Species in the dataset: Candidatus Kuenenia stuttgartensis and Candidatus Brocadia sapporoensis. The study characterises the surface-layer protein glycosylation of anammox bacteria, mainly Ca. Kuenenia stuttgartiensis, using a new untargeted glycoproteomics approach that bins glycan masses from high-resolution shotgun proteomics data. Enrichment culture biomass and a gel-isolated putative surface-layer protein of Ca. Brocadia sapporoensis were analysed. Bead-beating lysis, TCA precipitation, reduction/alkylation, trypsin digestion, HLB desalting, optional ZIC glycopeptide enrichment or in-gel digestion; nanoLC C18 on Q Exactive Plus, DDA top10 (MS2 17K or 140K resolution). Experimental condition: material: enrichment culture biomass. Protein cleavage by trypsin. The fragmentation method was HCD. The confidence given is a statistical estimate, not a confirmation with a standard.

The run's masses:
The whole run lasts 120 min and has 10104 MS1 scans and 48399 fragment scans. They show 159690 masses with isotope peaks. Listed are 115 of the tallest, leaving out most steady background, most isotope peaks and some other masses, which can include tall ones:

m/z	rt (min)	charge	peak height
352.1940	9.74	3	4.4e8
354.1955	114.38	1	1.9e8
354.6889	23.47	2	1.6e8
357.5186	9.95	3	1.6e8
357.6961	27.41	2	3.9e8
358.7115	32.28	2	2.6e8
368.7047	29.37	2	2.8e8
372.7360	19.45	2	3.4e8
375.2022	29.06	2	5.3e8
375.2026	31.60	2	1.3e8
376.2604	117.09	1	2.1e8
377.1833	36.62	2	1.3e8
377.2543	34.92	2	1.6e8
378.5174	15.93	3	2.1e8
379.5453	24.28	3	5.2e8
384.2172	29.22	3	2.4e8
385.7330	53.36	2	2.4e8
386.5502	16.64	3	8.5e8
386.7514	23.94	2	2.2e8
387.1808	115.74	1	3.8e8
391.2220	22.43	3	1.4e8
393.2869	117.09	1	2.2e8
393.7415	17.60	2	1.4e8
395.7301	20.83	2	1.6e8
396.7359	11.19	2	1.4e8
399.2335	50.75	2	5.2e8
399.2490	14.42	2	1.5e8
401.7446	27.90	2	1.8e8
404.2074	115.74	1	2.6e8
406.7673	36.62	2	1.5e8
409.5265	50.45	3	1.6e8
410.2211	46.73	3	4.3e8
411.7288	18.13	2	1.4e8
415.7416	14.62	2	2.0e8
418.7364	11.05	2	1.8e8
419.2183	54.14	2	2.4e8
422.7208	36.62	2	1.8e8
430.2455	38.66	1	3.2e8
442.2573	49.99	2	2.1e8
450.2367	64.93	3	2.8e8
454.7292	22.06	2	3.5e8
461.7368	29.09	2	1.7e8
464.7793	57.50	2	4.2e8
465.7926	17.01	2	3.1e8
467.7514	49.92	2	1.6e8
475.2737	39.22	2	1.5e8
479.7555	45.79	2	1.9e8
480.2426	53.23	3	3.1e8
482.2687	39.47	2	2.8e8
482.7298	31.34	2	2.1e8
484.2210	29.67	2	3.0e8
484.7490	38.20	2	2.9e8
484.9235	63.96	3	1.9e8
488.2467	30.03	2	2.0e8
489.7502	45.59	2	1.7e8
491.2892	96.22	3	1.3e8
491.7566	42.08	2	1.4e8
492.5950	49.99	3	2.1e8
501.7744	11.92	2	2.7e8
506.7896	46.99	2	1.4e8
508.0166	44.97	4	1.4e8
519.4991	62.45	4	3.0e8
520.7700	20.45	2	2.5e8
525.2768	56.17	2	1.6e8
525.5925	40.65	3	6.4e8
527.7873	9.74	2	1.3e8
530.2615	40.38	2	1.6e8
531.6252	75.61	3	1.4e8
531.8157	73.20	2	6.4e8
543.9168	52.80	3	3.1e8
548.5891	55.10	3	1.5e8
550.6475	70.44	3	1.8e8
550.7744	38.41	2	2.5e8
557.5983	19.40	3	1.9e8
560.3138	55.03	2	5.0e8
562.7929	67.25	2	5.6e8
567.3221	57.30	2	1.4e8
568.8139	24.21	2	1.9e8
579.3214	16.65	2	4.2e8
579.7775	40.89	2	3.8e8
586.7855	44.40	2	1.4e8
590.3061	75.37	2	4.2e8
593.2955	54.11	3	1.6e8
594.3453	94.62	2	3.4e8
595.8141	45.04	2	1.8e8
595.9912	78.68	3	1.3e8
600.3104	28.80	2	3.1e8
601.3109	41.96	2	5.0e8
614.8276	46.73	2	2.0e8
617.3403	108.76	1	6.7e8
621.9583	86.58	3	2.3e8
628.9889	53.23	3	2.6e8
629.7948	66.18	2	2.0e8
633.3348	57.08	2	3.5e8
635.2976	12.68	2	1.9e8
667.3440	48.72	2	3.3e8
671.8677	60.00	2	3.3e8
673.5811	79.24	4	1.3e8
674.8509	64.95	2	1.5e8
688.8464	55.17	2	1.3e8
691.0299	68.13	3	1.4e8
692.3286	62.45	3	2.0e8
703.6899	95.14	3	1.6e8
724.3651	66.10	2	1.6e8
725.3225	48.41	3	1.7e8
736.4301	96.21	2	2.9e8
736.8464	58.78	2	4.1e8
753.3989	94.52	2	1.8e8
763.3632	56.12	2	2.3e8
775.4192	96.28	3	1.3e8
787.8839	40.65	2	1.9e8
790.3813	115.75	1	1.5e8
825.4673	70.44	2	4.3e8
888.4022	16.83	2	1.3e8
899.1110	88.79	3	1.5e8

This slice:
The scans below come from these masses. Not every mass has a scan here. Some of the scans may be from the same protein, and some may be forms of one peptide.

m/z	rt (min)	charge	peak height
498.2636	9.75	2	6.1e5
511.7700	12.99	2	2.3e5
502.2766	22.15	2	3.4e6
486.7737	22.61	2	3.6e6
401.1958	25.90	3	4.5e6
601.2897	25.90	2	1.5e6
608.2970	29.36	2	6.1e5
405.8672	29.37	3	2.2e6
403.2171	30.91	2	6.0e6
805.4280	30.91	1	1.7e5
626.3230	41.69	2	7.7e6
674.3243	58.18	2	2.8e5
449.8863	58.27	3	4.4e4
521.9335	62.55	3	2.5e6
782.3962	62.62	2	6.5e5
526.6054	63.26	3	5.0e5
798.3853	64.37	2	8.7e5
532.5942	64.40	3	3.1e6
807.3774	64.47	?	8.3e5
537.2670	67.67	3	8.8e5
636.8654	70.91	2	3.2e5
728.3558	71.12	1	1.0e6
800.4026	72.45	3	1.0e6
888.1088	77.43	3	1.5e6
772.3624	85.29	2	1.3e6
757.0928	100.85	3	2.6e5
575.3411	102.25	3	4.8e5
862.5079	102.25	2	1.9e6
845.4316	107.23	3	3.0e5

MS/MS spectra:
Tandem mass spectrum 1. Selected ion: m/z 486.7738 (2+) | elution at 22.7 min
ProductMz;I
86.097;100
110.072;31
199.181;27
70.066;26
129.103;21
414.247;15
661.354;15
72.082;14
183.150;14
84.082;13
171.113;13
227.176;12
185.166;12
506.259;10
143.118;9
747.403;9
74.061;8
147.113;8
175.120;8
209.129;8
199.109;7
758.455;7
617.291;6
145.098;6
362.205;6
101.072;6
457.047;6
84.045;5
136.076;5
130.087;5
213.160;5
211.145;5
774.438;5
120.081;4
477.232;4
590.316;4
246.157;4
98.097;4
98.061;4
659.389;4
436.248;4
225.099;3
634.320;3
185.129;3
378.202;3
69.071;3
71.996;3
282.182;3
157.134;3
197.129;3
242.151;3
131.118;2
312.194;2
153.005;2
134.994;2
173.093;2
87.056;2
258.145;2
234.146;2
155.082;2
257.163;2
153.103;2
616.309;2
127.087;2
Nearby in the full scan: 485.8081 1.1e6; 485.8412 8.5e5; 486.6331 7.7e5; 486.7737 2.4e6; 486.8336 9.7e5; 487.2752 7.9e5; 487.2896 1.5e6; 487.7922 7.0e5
Interpretation: TPIAIDSQK (99%)
Source protein: 5-methyltetrahydrofolate:corrinoid/iron-sulfur protein co-methyltransferase (acsE, Q1PYX7, Kuenenia stuttgartiensis)
Peaks accounted for: [(70.066, "imm(P)"), (74.061, "a1"), (84.045, "imm(Q-NH3)"), (84.082, "imm(K-NH3)"), (86.097, "imm(L/I)"), (101.072, "imm(Q)"), (129.103, "y1-H2O"), (130.087, "y1-NH3"), (147.113, "y1"), (171.113, "a2"), (199.109, "b2"), (257.163, "y2-H2O"), (258.145, "y2-NH3"), (282.182, "int. PIA"), (312.194, "b3"), (362.205, "y3"), (436.248, "y8++"), (477.232, "y4"), (590.316, "y5"), (661.354, "y6"), (774.438, "y7")]

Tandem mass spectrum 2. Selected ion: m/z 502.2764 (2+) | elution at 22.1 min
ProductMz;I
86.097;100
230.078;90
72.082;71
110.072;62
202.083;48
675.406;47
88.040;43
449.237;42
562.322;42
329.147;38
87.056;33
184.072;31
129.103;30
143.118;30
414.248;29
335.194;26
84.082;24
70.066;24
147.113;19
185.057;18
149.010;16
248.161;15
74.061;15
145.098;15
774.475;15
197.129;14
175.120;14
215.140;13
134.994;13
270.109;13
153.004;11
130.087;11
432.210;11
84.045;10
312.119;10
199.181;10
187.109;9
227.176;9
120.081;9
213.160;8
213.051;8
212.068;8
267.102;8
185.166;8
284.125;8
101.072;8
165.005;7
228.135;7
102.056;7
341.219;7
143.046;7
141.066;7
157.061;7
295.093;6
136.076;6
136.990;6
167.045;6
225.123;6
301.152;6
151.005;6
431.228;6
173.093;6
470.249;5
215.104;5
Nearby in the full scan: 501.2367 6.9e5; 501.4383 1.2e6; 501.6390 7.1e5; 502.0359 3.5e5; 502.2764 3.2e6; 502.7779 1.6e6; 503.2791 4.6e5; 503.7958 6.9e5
Interpretation: NDVLINSTK (99%)
Source protein: 5-methyltetrahydrofolate:corrinoid/iron-sulfur protein co-methyltransferase (acsE, Q1PYX7, Kuenenia stuttgartiensis)
Peaks accounted for: [(72.082, "imm(V)"), (74.061, "imm(T)"), (84.082, "imm(K-NH3)"), (86.097, "imm(L/I)"), (87.056, "a1"), (88.040, "imm(D)"), (129.103, "y1-H2O"), (130.087, "y1-NH3"), (147.113, "y1"), (185.166, "int. VL-CO"), (187.109, "int. DV-CO"), (199.181, "int. LI-CO"), (202.083, "a2"), (212.068, "b2-H2O"), (213.051, "b2-NH3"), (213.160, "int. VL"), (215.104, "int. DV"), (225.123, "y4++"), (227.176, "int. LI"), (228.135, "int. IN"), (230.078, "b2"), (248.161, "y2"), (301.152, "a3"), (312.119, "b3-NH3"), (329.147, "b3"), (335.194, "y3"), (341.219, "int. LIN"), (431.228, "y4-H2O"), (432.210, "y4-NH3"), (449.237, "y4"), (562.322, "y5"), (675.406, "y6"), (774.475, "y7")]

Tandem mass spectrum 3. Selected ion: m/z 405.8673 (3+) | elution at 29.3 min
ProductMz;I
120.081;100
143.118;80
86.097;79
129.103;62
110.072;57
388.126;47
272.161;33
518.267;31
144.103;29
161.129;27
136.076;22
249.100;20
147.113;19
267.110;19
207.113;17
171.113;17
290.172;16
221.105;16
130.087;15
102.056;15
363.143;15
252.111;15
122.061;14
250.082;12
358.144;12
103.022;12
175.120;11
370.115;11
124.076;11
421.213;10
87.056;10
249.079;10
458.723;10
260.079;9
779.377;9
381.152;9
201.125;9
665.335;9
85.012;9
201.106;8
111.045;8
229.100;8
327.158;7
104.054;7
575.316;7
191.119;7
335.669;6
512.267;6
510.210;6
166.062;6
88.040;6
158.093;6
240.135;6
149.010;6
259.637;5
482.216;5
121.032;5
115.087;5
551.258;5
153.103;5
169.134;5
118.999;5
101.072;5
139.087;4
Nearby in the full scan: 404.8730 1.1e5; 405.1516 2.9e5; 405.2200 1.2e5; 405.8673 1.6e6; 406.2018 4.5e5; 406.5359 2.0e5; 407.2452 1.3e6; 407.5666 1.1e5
Interpretation: AVEHNFPME(me)K (85%)
Source protein: 5-methyltetrahydrofolate:corrinoid/iron-sulfur protein co-methyltransferase (acsE, Q1PYX7, Kuenenia stuttgartiensis)
Peaks accounted for: [(87.056, "imm(N)"), (102.056, "imm(E)"), (104.054, "imm(M)"), (110.072, "imm(H)"), (120.081, "imm(F)"), (129.103, "y1-H2O"), (130.087, "y1-NH3"), (143.118, "a2"), (147.113, "y1"), (153.103, "b2-H2O"), (171.113, "b2"), (259.637, "y4++"), (272.161, "a3"), (290.172, "y2"), (363.143, "int. EHN-H2O"), (381.152, "int. EHN"), (421.213, "y3"), (458.723, "y7++"), (518.267, "y4"), (551.258, "b5"), (665.335, "y5"), (779.377, "y6")]

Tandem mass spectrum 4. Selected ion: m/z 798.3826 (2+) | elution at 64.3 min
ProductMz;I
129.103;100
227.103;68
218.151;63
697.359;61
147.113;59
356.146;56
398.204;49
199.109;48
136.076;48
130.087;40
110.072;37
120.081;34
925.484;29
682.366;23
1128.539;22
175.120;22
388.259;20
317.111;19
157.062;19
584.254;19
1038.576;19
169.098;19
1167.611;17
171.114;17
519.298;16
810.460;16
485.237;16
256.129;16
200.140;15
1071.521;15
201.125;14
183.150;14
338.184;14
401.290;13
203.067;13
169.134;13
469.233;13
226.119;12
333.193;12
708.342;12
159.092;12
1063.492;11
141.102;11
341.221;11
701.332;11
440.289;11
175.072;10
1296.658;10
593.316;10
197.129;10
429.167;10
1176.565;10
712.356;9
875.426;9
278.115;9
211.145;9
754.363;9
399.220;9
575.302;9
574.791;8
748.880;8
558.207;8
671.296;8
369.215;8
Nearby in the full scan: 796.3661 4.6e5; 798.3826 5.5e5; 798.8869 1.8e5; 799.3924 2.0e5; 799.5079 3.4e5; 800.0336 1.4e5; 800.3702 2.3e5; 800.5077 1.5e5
Interpretation: SDPEELDKYMGIAK (90%)
Source protein: 5-methyltetrahydrofolate:corrinoid/iron-sulfur protein co-methyltransferase (acsE, Q1PYX7, Kuenenia stuttgartiensis)
Peaks accounted for: [(129.103, "y1-H2O"), (130.087, "y1-NH3"), (136.076, "imm(Y)"), (147.113, "y1"), (175.072, "a2"), (200.140, "y2-H2O"), (201.125, "y2-NH3"), (203.067, "b2"), (218.151, "y2"), (356.146, "int. PEE"), (388.259, "y4"), (429.167, "b4"), (469.233, "int. PEEL"), (519.298, "y5"), (558.207, "b5"), (575.302, "y10-H2O++"), (671.296, "b6"), (682.366, "y6"), (697.359, "y12++"), (712.356, "int. PEELDK"), (810.460, "y7"), (925.484, "y8"), (1038.576, "y9"), (1167.611, "y10"), (1296.658, "y11")]

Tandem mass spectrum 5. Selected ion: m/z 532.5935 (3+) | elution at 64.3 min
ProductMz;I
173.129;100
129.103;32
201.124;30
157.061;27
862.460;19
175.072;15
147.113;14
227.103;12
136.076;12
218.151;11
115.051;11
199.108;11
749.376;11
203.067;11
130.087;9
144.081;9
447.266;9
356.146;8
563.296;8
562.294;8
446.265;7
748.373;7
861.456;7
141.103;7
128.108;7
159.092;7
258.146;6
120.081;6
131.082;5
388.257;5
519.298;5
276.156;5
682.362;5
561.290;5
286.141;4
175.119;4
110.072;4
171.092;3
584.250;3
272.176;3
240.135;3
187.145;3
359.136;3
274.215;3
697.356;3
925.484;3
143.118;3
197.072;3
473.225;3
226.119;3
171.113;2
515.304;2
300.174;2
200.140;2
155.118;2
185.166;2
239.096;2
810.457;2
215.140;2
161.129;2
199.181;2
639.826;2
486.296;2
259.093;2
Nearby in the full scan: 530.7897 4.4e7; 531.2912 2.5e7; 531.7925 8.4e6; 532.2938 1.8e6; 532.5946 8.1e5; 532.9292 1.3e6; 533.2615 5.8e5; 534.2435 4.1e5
The same neutral mass as scan 4, in a different charge state and at about the same time. Shared peaks include scan 4's y1, y2, y4, y5, y6, y7, y8 and y12++.
Interpretation: SDPEELDKYMGIAK (99%)
Source protein: 5-methyltetrahydrofolate:corrinoid/iron-sulfur protein co-methyltransferase (acsE, Q1PYX7, Kuenenia stuttgartiensis)
Peaks accounted for: [(129.103, "y1-H2O"), (130.087, "y1-NH3"), (136.076, "imm(Y)"), (147.113, "y1"), (175.072, "a2"), (200.140, "y2-H2O"), (201.124, "y2-NH3"), (203.067, "b2"), (218.151, "y2"), (356.146, "int. PEE"), (388.257, "y4"), (519.298, "y5"), (639.826, "y11-H2O++"), (682.362, "y6"), (697.356, "y12++"), (810.457, "y7"), (925.484, "y8")]

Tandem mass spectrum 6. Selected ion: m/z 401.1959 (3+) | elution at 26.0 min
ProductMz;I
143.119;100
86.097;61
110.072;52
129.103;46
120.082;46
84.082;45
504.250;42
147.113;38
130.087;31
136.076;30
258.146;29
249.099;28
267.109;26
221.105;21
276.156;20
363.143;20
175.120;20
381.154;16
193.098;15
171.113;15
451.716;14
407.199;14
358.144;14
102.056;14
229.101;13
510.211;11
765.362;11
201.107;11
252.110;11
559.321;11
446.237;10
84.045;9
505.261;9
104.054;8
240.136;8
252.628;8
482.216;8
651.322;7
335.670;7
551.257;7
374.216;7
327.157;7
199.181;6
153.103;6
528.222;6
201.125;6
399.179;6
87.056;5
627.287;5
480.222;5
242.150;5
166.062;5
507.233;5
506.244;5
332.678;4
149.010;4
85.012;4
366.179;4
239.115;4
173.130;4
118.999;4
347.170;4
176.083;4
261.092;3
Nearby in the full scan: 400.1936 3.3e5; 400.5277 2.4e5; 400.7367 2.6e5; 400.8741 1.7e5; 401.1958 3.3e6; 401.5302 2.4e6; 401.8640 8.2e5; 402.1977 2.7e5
Against scan 3, the neutral mass is about 14.01 Da lighter. Shared peaks include scan 3's b2, b5 and y1. Shifted by that mass, divided by the ion's charge: scan 3's y2 to 276.156, y3 to 407.199, y4 to 504.250, y4++ to 252.628, y5 to 651.322.
Interpretation: AVEHNFPMEK (99%)
Source protein: 5-methyltetrahydrofolate:corrinoid/iron-sulfur protein co-methyltransferase (acsE, Q1PYX7, Kuenenia stuttgartiensis)
Peaks accounted for: [(84.045, "imm(E-H2O)"), (84.082, "imm(K-NH3)"), (87.056, "imm(N)"), (102.056, "imm(E)"), (104.054, "imm(M)"), (110.072, "imm(H)"), (120.082, "imm(F)"), (129.103, "y1-H2O"), (130.087, "y1-NH3"), (143.119, "a2"), (147.113, "y1"), (153.103, "b2-H2O"), (171.113, "b2"), (201.107, "int. PM-CO"), (229.101, "int. PM"), (239.115, "int. EH-CO"), (249.099, "int. EH-H2O"), (252.110, "int. HN"), (252.628, "y4++"), (258.146, "y2-H2O"), (261.092, "int. ME"), (267.109, "int. EH"), (276.156, "y2"), (358.144, "int. PME"), (363.143, "int. EHN-H2O"), (366.179, "int. VEH"), (381.154, "int. EHN"), (399.179, "int. HNF"), (407.199, "y3"), (451.716, "y7++"), (480.222, "int. VEHN"), (504.250, "y4"), (507.233, "y8-H2O++"), (528.222, "int. EHNF"), (551.257, "b5"), (651.322, "y5"), (765.362, "y6")]

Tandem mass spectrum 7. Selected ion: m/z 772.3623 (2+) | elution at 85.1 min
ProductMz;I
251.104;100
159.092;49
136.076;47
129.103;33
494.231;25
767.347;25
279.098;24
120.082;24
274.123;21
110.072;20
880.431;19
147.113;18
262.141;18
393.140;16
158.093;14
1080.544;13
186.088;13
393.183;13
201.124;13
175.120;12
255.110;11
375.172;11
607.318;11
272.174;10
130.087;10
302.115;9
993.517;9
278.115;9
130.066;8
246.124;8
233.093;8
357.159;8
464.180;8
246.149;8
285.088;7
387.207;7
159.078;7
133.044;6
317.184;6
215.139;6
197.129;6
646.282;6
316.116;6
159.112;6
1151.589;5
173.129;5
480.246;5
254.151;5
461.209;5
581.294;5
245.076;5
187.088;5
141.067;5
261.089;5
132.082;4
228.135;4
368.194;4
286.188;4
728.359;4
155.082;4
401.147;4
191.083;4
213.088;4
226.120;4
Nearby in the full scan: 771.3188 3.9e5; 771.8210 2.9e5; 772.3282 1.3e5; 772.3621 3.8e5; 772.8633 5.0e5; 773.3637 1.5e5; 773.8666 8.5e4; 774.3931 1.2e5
Interpretation: DYNASLIC(cam)LTMDK (99%)
Source protein: 5-methyltetrahydrofolate:corrinoid/iron-sulfur protein co-methyltransferase (acsE, Q1PYX7, Kuenenia stuttgartiensis)
Peaks accounted for: [(129.103, "y1-H2O"), (130.087, "y1-NH3"), (133.044, "imm(C(cam))"), (136.076, "imm(Y)"), (141.067, "int. AS-H2O"), (147.113, "y1"), (158.093, "int. NA-CO"), (159.078, "int. AS"), (173.129, "int. SL-CO"), (186.088, "int. NA"), (197.129, "int. LT-H2O"), (201.124, "int. SL"), (215.139, "int. LT"), (251.104, "a2"), (261.089, "b2-H2O"), (262.141, "y2"), (274.123, "int. IC(cam)"), (278.115, "int. YN"), (279.098, "b2"), (375.172, "y3-H2O"), (387.207, "int. LIC(cam)"), (393.140, "b3"), (393.183, "y3"), (461.209, "int. LTMD"), (464.180, "b4"), (494.231, "y4"), (607.318, "y5"), (646.282, "b6-H2O"), (767.347, "y6"), (880.431, "y7"), (993.517, "y8"), (1080.544, "y9"), (1151.589, "y10")]

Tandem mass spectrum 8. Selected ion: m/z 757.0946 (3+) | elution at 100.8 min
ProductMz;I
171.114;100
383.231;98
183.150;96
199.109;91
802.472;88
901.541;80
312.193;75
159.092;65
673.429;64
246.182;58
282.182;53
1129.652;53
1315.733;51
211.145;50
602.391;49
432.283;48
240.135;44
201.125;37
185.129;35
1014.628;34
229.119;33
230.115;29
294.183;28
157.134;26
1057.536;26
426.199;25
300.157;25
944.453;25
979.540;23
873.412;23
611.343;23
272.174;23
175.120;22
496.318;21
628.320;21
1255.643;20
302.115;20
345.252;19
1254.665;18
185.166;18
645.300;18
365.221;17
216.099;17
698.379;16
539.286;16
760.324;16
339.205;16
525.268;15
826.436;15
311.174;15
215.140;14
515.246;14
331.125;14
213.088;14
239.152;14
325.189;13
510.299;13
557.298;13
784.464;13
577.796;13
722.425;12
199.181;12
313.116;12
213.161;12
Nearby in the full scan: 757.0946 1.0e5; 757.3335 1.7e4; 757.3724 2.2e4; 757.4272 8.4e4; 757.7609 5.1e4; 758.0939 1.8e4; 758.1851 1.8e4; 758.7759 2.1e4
Interpretation: TPIAIDSQKWDIVEAGLSVVK (90%)
Source protein: 5-methyltetrahydrofolate:corrinoid/iron-sulfur protein co-methyltransferase (acsE, Q1PYX7, Kuenenia stuttgartiensis)
Peaks accounted for: [(157.134, "int. IA-CO"), (159.092, "imm(W)"), (171.114, "a2"), (183.150, "int. PI-CO"), (185.129, "int. IA"), (185.166, "int. IV-CO"), (199.109, "b2"), (201.125, "int. LS"), (211.145, "int. PI"), (213.161, "int. IV"), (216.099, "int. SQ"), (229.119, "int. ID"), (246.182, "y2"), (282.182, "int. PIA"), (294.183, "b3-H2O"), (300.157, "int. AID"), (302.115, "int. WD"), (312.193, "b3"), (313.116, "int. DSQ-H2O"), (331.125, "int. DSQ"), (345.252, "y3"), (365.221, "b4-H2O"), (383.231, "b4"), (432.283, "y4"), (496.318, "b5"), (510.299, "int. PIAID"), (602.391, "y6"), (611.343, "b6"), (628.320, "b11++"), (673.429, "y7"), (698.379, "b7"), (722.425, "y13++"), (784.464, "y8-H2O"), (802.472, "y8"), (826.436, "b8"), (901.541, "y9"), (979.540, "y18++"), (1014.628, "y10"), (1129.652, "y11"), (1255.643, "b11"), (1315.733, "y12")]

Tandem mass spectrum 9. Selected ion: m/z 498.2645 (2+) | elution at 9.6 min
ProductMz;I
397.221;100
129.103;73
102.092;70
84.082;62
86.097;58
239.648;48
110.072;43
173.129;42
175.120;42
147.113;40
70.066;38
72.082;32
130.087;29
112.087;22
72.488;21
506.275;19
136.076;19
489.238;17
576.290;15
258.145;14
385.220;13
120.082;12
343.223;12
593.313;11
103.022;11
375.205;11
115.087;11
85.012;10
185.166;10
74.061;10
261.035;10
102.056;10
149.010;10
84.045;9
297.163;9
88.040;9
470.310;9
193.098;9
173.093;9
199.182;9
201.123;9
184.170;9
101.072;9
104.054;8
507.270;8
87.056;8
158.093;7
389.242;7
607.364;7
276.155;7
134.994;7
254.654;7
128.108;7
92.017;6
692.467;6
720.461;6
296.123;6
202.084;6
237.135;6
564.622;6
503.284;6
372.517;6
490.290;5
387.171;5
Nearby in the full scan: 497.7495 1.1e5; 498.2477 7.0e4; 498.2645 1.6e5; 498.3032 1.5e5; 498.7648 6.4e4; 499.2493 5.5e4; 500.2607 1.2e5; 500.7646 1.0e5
Interpretation: no confident match

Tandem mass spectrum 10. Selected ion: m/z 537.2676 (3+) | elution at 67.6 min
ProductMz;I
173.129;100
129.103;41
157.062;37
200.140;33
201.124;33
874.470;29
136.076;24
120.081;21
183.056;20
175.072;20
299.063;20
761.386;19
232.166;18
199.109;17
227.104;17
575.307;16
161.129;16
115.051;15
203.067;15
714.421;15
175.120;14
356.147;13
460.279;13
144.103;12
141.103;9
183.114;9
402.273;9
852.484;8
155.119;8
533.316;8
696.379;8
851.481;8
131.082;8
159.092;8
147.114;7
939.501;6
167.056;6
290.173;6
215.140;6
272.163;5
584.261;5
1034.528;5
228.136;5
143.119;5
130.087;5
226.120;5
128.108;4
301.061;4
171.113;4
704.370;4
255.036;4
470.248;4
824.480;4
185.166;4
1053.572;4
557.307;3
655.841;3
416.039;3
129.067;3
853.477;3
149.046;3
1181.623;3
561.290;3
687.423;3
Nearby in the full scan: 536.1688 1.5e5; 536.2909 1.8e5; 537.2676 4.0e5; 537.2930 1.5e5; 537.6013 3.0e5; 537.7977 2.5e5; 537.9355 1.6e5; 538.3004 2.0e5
Interpretation: unassigned

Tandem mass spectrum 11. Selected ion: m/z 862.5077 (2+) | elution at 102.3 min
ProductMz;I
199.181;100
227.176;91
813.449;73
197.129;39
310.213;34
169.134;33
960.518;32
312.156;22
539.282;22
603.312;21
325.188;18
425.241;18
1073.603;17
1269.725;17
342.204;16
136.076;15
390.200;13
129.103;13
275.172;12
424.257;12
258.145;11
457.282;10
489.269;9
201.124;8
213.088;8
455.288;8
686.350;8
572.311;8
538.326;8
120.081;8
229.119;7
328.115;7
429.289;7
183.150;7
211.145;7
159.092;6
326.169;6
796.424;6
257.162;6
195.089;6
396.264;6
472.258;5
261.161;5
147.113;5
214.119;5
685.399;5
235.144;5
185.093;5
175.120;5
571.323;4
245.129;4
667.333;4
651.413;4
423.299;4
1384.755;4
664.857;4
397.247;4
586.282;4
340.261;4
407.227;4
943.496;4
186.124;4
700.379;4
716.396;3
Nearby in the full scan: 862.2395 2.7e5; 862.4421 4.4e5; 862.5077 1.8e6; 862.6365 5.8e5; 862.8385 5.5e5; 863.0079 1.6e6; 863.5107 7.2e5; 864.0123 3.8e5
Interpretation: ILIDPVLFPINVDQK (99%)
Source protein: 5-methyltetrahydrofolate:corrinoid/iron-sulfur protein co-methyltransferase (acsE, Q1PYX7, Kuenenia stuttgartiensis)
Peaks accounted for: [(120.081, "imm(F)"), (129.103, "y1-H2O"), (147.113, "y1"), (169.134, "int. PV-CO"), (183.150, "int. PI-CO"), (185.093, "int. DP-CO"), (186.124, "int. NV-CO"), (197.129, "int. PV"), (199.181, "a2"), (201.124, "int. ID-CO"), (211.145, "int. PI"), (213.088, "int. DP"), (214.119, "int. NV"), (227.176, "b2"), (229.119, "int. ID"), (245.129, "int. FP"), (257.162, "y2-H2O"), (258.145, "y2-NH3"), (261.161, "int. LF"), (275.172, "y2"), (310.213, "int. PVL"), (312.156, "int. DPV"), (325.188, "int. PIN"), (326.169, "int. IDP"), (340.261, "b3"), (342.204, "int. LID"), (390.200, "y3"), (407.227, "y7++"), (424.257, "int. PINV"), (425.241, "int. IDPV"), (455.288, "b4"), (457.282, "int. PVLF"), (472.258, "int. FPIN"), (489.269, "y4"), (539.282, "int. PINVD"), (586.282, "y5-NH3"), (603.312, "y5"), (651.413, "b6"), (716.396, "y6"), (796.424, "y7-NH3"), (813.449, "y7"), (943.496, "y8-NH3"), (960.518, "y8"), (1073.603, "y9"), (1269.725, "y11"), (1384.755, "y12")]

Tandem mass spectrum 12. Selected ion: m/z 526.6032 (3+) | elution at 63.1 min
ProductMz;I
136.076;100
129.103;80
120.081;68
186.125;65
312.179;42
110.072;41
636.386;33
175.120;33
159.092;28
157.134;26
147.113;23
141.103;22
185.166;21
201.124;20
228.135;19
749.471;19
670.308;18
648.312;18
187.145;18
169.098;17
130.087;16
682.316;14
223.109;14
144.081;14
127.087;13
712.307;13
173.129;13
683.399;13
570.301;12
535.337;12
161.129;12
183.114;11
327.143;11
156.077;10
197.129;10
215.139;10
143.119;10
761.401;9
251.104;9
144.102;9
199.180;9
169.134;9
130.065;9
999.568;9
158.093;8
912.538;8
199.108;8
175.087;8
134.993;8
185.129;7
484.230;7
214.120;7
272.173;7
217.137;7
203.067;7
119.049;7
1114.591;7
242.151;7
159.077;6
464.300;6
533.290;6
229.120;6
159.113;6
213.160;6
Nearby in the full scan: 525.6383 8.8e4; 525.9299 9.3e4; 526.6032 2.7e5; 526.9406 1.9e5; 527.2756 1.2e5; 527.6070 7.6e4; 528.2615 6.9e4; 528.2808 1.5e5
Interpretation: NVYSDSYLTAFR(me)K (85%)
Source protein: 5-methyltetrahydrofolate:corrinoid/iron-sulfur protein co-methyltransferase (acsE, Q1PYX7, Kuenenia stuttgartiensis)
Peaks accounted for: [(120.081, "imm(F)"), (129.103, "y1-H2O"), (130.087, "y1-NH3"), (136.076, "imm(Y)"), (147.113, "y1"), (186.125, "a2"), (214.120, "b2"), (464.300, "y3"), (535.337, "y4"), (636.386, "y5"), (749.471, "y6"), (912.538, "y7"), (999.568, "y8"), (1114.591, "y9")]

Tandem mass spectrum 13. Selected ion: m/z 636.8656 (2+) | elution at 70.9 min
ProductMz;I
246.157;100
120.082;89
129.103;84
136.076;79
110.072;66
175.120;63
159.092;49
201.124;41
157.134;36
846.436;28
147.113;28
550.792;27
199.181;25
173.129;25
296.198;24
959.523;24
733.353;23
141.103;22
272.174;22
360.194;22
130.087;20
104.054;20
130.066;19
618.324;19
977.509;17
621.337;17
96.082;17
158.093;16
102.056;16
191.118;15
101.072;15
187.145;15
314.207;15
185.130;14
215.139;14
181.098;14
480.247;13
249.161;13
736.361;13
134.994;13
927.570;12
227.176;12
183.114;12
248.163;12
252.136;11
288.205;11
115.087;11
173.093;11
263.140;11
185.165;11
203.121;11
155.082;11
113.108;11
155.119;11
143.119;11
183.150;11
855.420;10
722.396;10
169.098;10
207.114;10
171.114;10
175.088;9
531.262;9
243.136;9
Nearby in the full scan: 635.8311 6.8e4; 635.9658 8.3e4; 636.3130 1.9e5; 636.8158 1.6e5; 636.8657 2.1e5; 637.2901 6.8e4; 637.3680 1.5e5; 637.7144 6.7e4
Interpretation: ISILIDNSELR (99%)
Source protein: Glycosyl transferase family 1 domain-containing protein (kuste3243, Q1Q1X4, Kuenenia stuttgartiensis)
Peaks accounted for: [(102.056, "imm(E)"), (158.093, "y1-NH3"), (173.129, "a2"), (175.120, "y1"), (183.114, "b2-H2O"), (201.124, "b2"), (288.205, "y2"), (296.198, "b3-H2O"), (314.207, "b3"), (618.324, "y5"), (733.353, "y6"), (846.436, "y7"), (959.523, "y8")]

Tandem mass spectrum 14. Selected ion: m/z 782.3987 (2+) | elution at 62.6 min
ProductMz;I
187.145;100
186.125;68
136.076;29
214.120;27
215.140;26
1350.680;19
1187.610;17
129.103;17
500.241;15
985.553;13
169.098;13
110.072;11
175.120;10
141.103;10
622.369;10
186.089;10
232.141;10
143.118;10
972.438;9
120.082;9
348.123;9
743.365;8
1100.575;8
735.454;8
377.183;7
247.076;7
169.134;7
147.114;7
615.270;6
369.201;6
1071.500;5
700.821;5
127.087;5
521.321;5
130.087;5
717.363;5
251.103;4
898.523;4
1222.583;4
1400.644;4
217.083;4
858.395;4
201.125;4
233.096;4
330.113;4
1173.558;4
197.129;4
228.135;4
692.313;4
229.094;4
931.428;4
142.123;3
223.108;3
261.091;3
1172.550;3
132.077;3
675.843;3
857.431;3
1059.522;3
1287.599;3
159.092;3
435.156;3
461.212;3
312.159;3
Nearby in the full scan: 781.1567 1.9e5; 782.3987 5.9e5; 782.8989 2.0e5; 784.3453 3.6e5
Against scan 12, this peptide measures about 14.00 Da lighter. Recurring here: that scan's b2 and y1. Shifted by that mass: that scan's y4 to 521.321, y5 to 622.369, y6 to 735.454, y7 to 898.523, y8 to 985.553.
Interpretation: NVYSDSYLTAFRK (99%)
Source protein: 5-methyltetrahydrofolate:corrinoid/iron-sulfur protein co-methyltransferase (acsE, Q1PYX7, Kuenenia stuttgartiensis)
Peaks accounted for: [(120.082, "imm(F)"), (129.103, "y1-H2O"), (130.087, "y1-NH3"), (136.076, "imm(Y)"), (147.114, "y1"), (186.125, "a2"), (214.120, "b2"), (377.183, "b3"), (521.321, "y4"), (622.369, "y5"), (675.843, "y11++"), (735.454, "y6"), (898.523, "y7"), (985.553, "y8"), (1100.575, "y9"), (1187.610, "y10"), (1350.680, "y11"), (1400.644, "b12-NH3")]

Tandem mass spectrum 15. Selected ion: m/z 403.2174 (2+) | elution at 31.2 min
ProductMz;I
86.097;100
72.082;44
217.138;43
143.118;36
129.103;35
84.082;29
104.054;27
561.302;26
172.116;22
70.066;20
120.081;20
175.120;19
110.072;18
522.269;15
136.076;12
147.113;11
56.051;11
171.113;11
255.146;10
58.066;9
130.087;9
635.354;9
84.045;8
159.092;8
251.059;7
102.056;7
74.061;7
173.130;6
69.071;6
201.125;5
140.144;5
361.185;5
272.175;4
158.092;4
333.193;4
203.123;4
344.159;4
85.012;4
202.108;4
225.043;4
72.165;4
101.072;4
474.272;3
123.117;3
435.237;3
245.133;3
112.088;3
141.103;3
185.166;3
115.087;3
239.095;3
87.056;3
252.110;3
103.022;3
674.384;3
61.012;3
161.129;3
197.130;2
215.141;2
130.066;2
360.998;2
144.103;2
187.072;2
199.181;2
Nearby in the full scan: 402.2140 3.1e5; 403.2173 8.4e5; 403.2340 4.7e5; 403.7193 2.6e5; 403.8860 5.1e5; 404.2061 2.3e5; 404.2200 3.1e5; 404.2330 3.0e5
Interpretation: MISIGER (99%)
Source protein: 5-methyltetrahydrofolate:corrinoid/iron-sulfur protein co-methyltransferase (acsE, Q1PYX7, Kuenenia stuttgartiensis)
Peaks accounted for: [(84.045, "imm(E-H2O)"), (86.097, "imm(L/I)"), (102.056, "imm(E)"), (104.054, "imm(M)"), (112.088, "imm(R-NH3)"), (158.092, "y1-NH3"), (175.120, "y1"), (217.138, "a2"), (245.133, "b2"), (344.159, "y3-NH3"), (361.185, "y3"), (474.272, "y4"), (561.302, "y5"), (674.384, "y6")]

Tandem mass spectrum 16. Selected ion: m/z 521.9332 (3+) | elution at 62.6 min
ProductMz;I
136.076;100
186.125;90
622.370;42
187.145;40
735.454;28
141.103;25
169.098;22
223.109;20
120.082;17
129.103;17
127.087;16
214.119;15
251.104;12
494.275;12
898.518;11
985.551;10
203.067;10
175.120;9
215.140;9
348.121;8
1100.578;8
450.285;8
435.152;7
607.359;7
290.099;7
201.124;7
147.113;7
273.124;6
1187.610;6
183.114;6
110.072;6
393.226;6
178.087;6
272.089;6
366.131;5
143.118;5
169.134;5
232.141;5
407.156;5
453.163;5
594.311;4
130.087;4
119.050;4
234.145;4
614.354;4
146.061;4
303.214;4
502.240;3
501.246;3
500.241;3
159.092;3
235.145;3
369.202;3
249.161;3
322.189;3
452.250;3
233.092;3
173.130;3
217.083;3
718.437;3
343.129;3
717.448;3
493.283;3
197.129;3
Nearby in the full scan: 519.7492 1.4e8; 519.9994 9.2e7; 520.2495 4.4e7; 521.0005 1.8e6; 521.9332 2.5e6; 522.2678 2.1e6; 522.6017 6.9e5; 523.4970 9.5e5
Same neutral mass as scan 14, at another charge and at about the same time. Recurring here: that scan's b2, y1, y5, y6, y7, y8, y9 and y10.
Interpretation: NVYSDSYLTAFRK (99%)
Source protein: 5-methyltetrahydrofolate:corrinoid/iron-sulfur protein co-methyltransferase (acsE, Q1PYX7, Kuenenia stuttgartiensis)
Peaks accounted for: [(120.082, "imm(F)"), (129.103, "y1-H2O"), (130.087, "y1-NH3"), (136.076, "imm(Y)"), (147.113, "y1"), (186.125, "a2"), (187.145, "int. LT-CO"), (197.129, "int. LT-H2O"), (203.067, "int. SD"), (214.119, "b2"), (215.140, "int. LT"), (223.109, "int. YS-CO"), (233.092, "int. YS-H2O"), (251.104, "int. YS"), (272.089, "int. SDS-H2O"), (290.099, "int. SDS"), (303.214, "y2"), (348.121, "int. YSD-H2O"), (366.131, "int. YSD"), (450.285, "y3"), (453.163, "int. YSDS"), (493.283, "y8++"), (594.311, "y10++"), (622.370, "y5"), (717.448, "y6-H2O"), (735.454, "y6"), (898.518, "y7"), (985.551, "y8"), (1100.578, "y9"), (1187.610, "y10")]

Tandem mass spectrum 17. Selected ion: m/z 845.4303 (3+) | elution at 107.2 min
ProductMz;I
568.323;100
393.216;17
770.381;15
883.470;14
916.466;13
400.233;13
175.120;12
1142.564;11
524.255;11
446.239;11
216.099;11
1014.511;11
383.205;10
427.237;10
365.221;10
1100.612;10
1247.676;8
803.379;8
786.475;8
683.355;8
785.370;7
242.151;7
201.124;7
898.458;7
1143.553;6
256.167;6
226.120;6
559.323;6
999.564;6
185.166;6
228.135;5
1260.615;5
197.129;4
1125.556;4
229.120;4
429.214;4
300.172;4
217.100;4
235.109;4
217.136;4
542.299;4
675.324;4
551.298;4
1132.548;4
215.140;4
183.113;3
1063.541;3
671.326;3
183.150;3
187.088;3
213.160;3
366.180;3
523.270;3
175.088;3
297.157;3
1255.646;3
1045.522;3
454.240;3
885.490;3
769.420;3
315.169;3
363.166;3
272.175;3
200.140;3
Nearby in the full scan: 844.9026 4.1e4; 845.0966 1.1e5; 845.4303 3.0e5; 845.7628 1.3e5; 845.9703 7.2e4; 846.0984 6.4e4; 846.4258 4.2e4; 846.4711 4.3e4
Interpretation: QPALMFDIFSQIQMISDPAPQR as its M+1 isotope (99%)
Source protein: 5-methyltetrahydrofolate:corrinoid/iron-sulfur protein co-methyltransferase (acsE, Q1PYX7, Kuenenia stuttgartiensis)
Peaks accounted for: [(175.120, "y1"), (183.113, "int. IS-H2O"), (201.124, "int. IS"), (216.099, "int. SQ"), (217.100, "int. FS-H2O"), (226.120, "b2"), (229.120, "int. DI"), (235.109, "int. FS"), (242.151, "int. QI"), (297.157, "b3"), (363.166, "int. FSQ"), (383.205, "y3-NH3"), (393.216, "b4-NH3"), (400.233, "y3"), (454.240, "y4-NH3"), (523.270, "b5-H2O"), (524.255, "b5-NH3"), (551.298, "y5-NH3"), (568.323, "y5"), (671.326, "b6-NH3"), (675.324, "int. PALMFD"), (683.355, "y6"), (770.381, "y7"), (785.370, "b7-H2O"), (803.379, "b7"), (883.470, "y8"), (898.458, "b8-H2O"), (916.466, "b8"), (1014.511, "y9"), (1045.522, "b9-H2O"), (1063.541, "b9"), (1125.556, "y10-NH3"), (1132.548, "b10-H2O"), (1142.564, "y10"), (1255.646, "y11"), (1260.615, "b11-H2O")]

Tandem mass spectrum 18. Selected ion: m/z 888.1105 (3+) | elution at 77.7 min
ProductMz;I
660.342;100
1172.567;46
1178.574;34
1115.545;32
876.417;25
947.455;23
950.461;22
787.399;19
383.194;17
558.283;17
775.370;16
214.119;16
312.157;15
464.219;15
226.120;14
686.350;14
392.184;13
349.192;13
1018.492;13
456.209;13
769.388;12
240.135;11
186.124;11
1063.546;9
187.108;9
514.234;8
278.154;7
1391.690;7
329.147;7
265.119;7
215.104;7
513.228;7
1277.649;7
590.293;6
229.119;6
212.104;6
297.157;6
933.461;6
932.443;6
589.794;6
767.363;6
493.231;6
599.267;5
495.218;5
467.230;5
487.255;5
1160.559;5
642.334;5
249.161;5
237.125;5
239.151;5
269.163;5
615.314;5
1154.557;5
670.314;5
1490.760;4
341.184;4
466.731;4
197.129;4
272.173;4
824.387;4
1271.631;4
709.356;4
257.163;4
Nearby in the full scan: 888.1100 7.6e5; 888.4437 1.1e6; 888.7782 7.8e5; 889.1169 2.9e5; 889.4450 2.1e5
Interpretation: KQTEAGATYLDVNVGPAATDPVDAMK (99%)
Source protein: 5-methyltetrahydrofolate:corrinoid/iron-sulfur protein co-methyltransferase (acsE, Q1PYX7, Kuenenia stuttgartiensis)
Peaks accounted for: [(186.124, "int. VN-CO"), (187.108, "int. DV-CO"), (197.129, "int. PV"), (214.119, "int. VN"), (215.104, "int. DV"), (226.120, "int. GPA"), (229.119, "int. LD"), (237.125, "int. TY-CO"), (239.151, "b2-H2O"), (240.135, "b2-NH3"), (257.163, "b2"), (265.119, "int. TY"), (278.154, "y2"), (297.157, "int. GPAA"), (312.157, "int. DPV"), (329.147, "int. DVN"), (341.184, "b3-NH3"), (349.192, "y3"), (383.194, "int. PVDA"), (392.184, "int. YLD"), (456.209, "int. PAATD"), (464.219, "y4"), (466.731, "b9-H2O++"), (487.255, "b4"), (493.231, "int. TYLD"), (514.234, "int. PVDAM"), (589.794, "b11++"), (590.293, "b11++ isotope"), (615.314, "b6"), (642.334, "y6-H2O"), (660.342, "y6"), (686.350, "b7"), (769.388, "b8-H2O"), (775.370, "y7"), (787.399, "b8"), (876.417, "y8"), (932.443, "b9-H2O"), (947.455, "y9"), (950.461, "b9"), (1018.492, "y10"), (1063.546, "b10"), (1115.545, "y11"), (1154.557, "y12-H2O"), (1160.559, "b11-H2O"), (1172.567, "y12"), (1178.574, "b11"), (1271.631, "y13"), (1277.649, "b12"), (1391.690, "b13"), (1490.760, "b14")]

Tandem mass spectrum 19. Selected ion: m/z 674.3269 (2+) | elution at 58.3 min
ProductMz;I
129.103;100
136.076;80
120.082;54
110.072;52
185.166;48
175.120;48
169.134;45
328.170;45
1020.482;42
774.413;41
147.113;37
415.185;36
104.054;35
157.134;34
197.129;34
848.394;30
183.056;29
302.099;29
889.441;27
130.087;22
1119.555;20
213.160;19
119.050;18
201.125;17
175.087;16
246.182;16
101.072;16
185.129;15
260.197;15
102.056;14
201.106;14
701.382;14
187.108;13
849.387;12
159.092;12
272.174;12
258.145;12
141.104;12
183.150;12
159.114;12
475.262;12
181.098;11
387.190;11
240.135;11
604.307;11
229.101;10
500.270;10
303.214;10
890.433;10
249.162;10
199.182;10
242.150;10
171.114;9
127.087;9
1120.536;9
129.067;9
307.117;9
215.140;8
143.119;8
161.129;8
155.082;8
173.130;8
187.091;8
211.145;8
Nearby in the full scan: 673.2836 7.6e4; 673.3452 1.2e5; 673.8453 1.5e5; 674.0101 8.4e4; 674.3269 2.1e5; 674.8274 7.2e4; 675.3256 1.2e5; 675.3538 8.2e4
Interpretation: MPVMDGLEATQR (99%)
Source protein: histidine kinase (KsCSTR_30070, Q1Q5K4, Kuenenia stuttgartiensis)
Peaks accounted for: [(101.072, "imm(Q)"), (102.056, "imm(E)"), (104.054, "imm(M)"), (175.120, "y1"), (201.106, "a2"), (229.101, "b2"), (328.170, "b3"), (415.185, "int. DGLE"), (475.262, "y4"), (604.307, "y5"), (774.413, "y7"), (889.441, "y8"), (1020.482, "y9"), (1119.555, "y10")]

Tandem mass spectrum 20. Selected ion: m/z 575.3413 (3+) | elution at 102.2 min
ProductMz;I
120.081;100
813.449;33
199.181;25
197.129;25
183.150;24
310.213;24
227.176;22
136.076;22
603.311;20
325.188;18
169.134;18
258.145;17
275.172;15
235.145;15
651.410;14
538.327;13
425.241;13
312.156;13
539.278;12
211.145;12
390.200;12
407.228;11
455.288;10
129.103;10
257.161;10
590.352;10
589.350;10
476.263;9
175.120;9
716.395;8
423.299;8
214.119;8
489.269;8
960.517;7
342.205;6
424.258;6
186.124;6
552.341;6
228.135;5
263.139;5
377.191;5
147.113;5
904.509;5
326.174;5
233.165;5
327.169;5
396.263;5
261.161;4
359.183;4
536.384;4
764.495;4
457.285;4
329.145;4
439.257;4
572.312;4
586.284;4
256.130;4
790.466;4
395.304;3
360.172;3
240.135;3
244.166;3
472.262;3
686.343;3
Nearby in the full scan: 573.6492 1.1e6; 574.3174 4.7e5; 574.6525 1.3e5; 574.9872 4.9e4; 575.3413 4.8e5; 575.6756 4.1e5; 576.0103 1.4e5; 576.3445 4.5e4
The same neutral mass as scan 11, in a different charge state and at about the same time. Recurring here: that scan's y2, y3, y4, y5, y6, y7, y7++ and y8.
Interpretation: ILIDPVLFPINVDQK (99%)
Source protein: 5-methyltetrahydrofolate:corrinoid/iron-sulfur protein co-methyltransferase (acsE, Q1PYX7, Kuenenia stuttgartiensis)
Peaks accounted for: [(120.081, "imm(F)"), (129.103, "y1-H2O"), (147.113, "y1"), (169.134, "int. PV-CO"), (183.150, "int. PI-CO"), (186.124, "int. NV-CO"), (197.129, "int. PV"), (199.181, "a2"), (211.145, "int. PI"), (214.119, "int. NV"), (227.176, "b2"), (228.135, "int. IN"), (233.165, "int. LF-CO"), (257.161, "y2-H2O"), (258.145, "y2-NH3"), (261.161, "int. LF"), (275.172, "y2"), (310.213, "int. PVL"), (312.156, "int. DPV"), (325.188, "int. PIN"), (326.174, "int. IDP"), (329.145, "int. NVD"), (342.205, "int. LID"), (390.200, "y3"), (407.228, "y7++"), (424.258, "int. PINV"), (425.241, "int. IDPV"), (439.257, "int. LIDP"), (455.288, "b4"), (457.285, "int. PVLF"), (489.269, "y4"), (552.341, "b5"), (586.284, "y5-NH3"), (603.311, "y5"), (651.410, "b6"), (716.395, "y6"), (764.495, "b7"), (813.449, "y7"), (960.517, "y8")]

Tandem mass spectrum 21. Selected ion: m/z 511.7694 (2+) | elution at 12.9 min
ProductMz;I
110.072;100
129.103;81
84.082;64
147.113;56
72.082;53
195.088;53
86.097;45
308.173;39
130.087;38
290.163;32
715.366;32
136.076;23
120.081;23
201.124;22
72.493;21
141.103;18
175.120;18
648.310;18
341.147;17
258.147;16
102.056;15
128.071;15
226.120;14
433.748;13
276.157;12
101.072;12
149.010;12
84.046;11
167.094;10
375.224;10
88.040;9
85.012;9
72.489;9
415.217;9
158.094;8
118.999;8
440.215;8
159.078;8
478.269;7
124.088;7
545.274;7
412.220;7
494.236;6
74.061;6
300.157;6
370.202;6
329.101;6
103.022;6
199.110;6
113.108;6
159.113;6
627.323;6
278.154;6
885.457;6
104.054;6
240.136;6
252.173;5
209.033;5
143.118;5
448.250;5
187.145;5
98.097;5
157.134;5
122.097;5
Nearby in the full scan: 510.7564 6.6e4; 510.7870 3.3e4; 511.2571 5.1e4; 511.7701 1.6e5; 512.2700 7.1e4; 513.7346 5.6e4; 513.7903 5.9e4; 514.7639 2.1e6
Interpretation: HGIPQDVEK (99%)
Source protein: 5-methyltetrahydrofolate:corrinoid/iron-sulfur protein co-methyltransferase (acsE, Q1PYX7, Kuenenia stuttgartiensis)
Peaks accounted for: [(72.082, "imm(V)"), (84.046, "imm(E-H2O)"), (84.082, "imm(K-NH3)"), (86.097, "imm(L/I)"), (88.040, "imm(D)"), (101.072, "imm(Q)"), (102.056, "imm(E)"), (110.072, "imm(H)"), (129.103, "y1-H2O"), (130.087, "y1-NH3"), (147.113, "y1"), (167.094, "a2"), (195.088, "b2"), (226.120, "int. PQ"), (258.147, "y2-H2O"), (276.157, "y2"), (290.163, "b3-H2O"), (308.173, "b3"), (341.147, "int. PQD"), (375.224, "y3"), (440.215, "int. PQDV"), (648.310, "b6"), (715.366, "y6")]

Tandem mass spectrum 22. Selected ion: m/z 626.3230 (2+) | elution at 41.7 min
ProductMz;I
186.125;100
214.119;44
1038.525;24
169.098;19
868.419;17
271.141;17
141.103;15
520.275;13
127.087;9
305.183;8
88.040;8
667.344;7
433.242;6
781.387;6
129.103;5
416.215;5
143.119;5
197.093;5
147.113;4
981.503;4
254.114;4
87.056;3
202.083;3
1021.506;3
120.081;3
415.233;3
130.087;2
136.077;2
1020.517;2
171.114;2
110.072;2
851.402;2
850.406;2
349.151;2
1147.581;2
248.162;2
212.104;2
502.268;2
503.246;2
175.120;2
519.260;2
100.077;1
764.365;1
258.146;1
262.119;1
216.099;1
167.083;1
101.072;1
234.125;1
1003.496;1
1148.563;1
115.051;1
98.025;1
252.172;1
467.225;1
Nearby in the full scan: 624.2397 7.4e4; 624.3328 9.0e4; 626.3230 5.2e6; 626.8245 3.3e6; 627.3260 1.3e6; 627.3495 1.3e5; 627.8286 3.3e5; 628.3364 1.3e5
Interpretation: NVGLSNFSQGTK (99%)
Source protein: 5-methyltetrahydrofolate:corrinoid/iron-sulfur protein co-methyltransferase (acsE, Q1PYX7, Kuenenia stuttgartiensis)
Peaks accounted for: [(87.056, "a1"), (101.072, "imm(Q)"), (120.081, "imm(F)"), (129.103, "y1-H2O"), (130.087, "y1-NH3"), (143.119, "int. GL-CO"), (147.113, "y1"), (171.114, "int. GL"), (186.125, "a2"), (197.093, "b2-NH3"), (202.083, "int. SN"), (214.119, "b2"), (216.099, "int. SQ"), (234.125, "int. NF-CO"), (248.162, "y2"), (254.114, "b3-NH3"), (258.146, "int. GLS"), (262.119, "int. NF"), (271.141, "b3"), (305.183, "y3"), (349.151, "int. SNF"), (415.233, "y4-H2O"), (416.215, "y4-NH3"), (433.242, "y4"), (502.268, "y5-H2O"), (503.246, "y5-NH3"), (520.275, "y5"), (667.344, "y6"), (764.365, "y7-NH3"), (781.387, "y7"), (850.406, "y8-H2O"), (851.402, "y8-H2O isotope"), (868.419, "y8"), (981.503, "y9"), (1020.517, "y10-H2O"), (1021.506, "y10-NH3"), (1038.525, "y10")]

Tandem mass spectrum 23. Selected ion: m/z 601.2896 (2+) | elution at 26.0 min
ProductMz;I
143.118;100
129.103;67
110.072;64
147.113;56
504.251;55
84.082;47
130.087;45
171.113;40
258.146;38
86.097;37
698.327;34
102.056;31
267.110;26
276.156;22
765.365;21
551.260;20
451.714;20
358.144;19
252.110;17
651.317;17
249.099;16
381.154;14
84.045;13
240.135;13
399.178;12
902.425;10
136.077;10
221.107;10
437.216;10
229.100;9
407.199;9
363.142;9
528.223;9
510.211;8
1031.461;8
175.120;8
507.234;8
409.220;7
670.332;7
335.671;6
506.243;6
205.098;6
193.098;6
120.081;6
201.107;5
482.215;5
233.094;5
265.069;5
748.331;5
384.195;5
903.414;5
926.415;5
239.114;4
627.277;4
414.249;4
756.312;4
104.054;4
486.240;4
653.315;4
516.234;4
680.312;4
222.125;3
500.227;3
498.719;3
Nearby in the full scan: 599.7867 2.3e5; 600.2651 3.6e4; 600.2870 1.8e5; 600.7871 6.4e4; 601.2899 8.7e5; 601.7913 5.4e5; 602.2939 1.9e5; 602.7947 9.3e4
The same neutral mass as scan 6, at another charge and at about the same time. The peaks in common include scan 6's b5, y1, y2, y3, y4, y5, y6 and y7++.
Interpretation: AVEHNFPMEK (99%)
Source protein: 5-methyltetrahydrofolate:corrinoid/iron-sulfur protein co-methyltransferase (acsE, Q1PYX7, Kuenenia stuttgartiensis)
Peaks accounted for: [(84.045, "imm(E-H2O)"), (84.082, "imm(K-NH3)"), (102.056, "imm(E)"), (104.054, "imm(M)"), (110.072, "imm(H)"), (120.081, "imm(F)"), (129.103, "y1-H2O"), (130.087, "y1-NH3"), (143.118, "a2"), (147.113, "y1"), (171.113, "b2"), (201.107, "int. PM-CO"), (229.100, "int. PM"), (239.114, "int. EH-CO"), (249.099, "int. EH-H2O"), (252.110, "int. HN"), (258.146, "y2-H2O"), (267.110, "int. EH"), (276.156, "y2"), (358.144, "int. PME"), (363.142, "int. EHN-H2O"), (381.154, "int. EHN"), (399.178, "int. HNF"), (407.199, "y3"), (409.220, "a4"), (437.216, "b4"), (451.714, "y7++"), (486.240, "y4-H2O"), (504.251, "y4"), (507.234, "y8-H2O++"), (516.234, "y8++"), (528.223, "int. EHNF"), (551.260, "b5"), (651.317, "y5"), (670.332, "a6"), (680.312, "b6-H2O"), (698.327, "b6"), (748.331, "y6-NH3"), (765.365, "y6"), (902.425, "y7"), (926.415, "b8"), (1031.461, "y8")]

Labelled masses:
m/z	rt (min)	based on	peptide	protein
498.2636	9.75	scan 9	no label	-
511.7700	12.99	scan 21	HGIPQDVEK	acsE
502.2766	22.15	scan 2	NDVLINSTK	acsE
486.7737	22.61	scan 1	TPIAIDSQK	acsE
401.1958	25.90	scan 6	AVEHNFPMEK	acsE
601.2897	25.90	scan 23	AVEHNFPMEK	acsE
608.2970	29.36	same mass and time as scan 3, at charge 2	AVEHNFPME(me)K	acsE
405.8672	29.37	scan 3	AVEHNFPME(me)K	acsE
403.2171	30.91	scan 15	MISIGER	acsE
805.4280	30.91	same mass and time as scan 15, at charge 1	MISIGER	acsE
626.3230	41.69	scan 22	NVGLSNFSQGTK	acsE
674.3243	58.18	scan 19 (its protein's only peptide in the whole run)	MPVMDGLEATQR	histidine kinase (Q1Q5K4) (rests on one peptide)
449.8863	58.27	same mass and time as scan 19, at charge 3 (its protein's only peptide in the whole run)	MPVMDGLEATQR	histidine kinase (Q1Q5K4) (rests on one peptide)
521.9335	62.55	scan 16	NVYSDSYLTAFRK	acsE
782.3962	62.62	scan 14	NVYSDSYLTAFRK	acsE
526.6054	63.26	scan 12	NVYSDSYLTAFR(me)K	acsE
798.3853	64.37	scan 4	SDPEELDKYMGIAK	acsE
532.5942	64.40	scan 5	SDPEELDKYMGIAK	acsE
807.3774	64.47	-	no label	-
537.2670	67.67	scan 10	no label	-
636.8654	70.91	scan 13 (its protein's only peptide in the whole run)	ISILIDNSELR	Glycosyl transferase family 1 domain-containing protein (Q1Q1X4) (rests on one peptide)
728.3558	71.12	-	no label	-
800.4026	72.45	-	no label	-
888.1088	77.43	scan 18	KQTEAGATYLDVNVGPAATDPVDAMK	acsE
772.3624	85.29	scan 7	DYNASLIC(cam)LTMDK	acsE
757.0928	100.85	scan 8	TPIAIDSQKWDIVEAGLSVVK	acsE
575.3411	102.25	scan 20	ILIDPVLFPINVDQK	acsE
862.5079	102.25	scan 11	ILIDPVLFPINVDQK	acsE
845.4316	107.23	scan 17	QPALMFDIFSQIQMISDPAPQR as its M+1 isotope	acsE

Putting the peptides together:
- Scans 1, 2, 3, 4, 5, 6, 7, 8, 11, 12, 14, 15, 16, 17, 18, 20, 21, 22 and 23: 13 peptides of 5-methyltetrahydrofolate:corrinoid/iron-sulfur protein co-methyltransferase (acsE, Q1PYX7, Kuenenia stuttgartiensis). These scans cover residues 1-7, 33-58, 70-135, 147-205 and 249-261 of its 261 residues.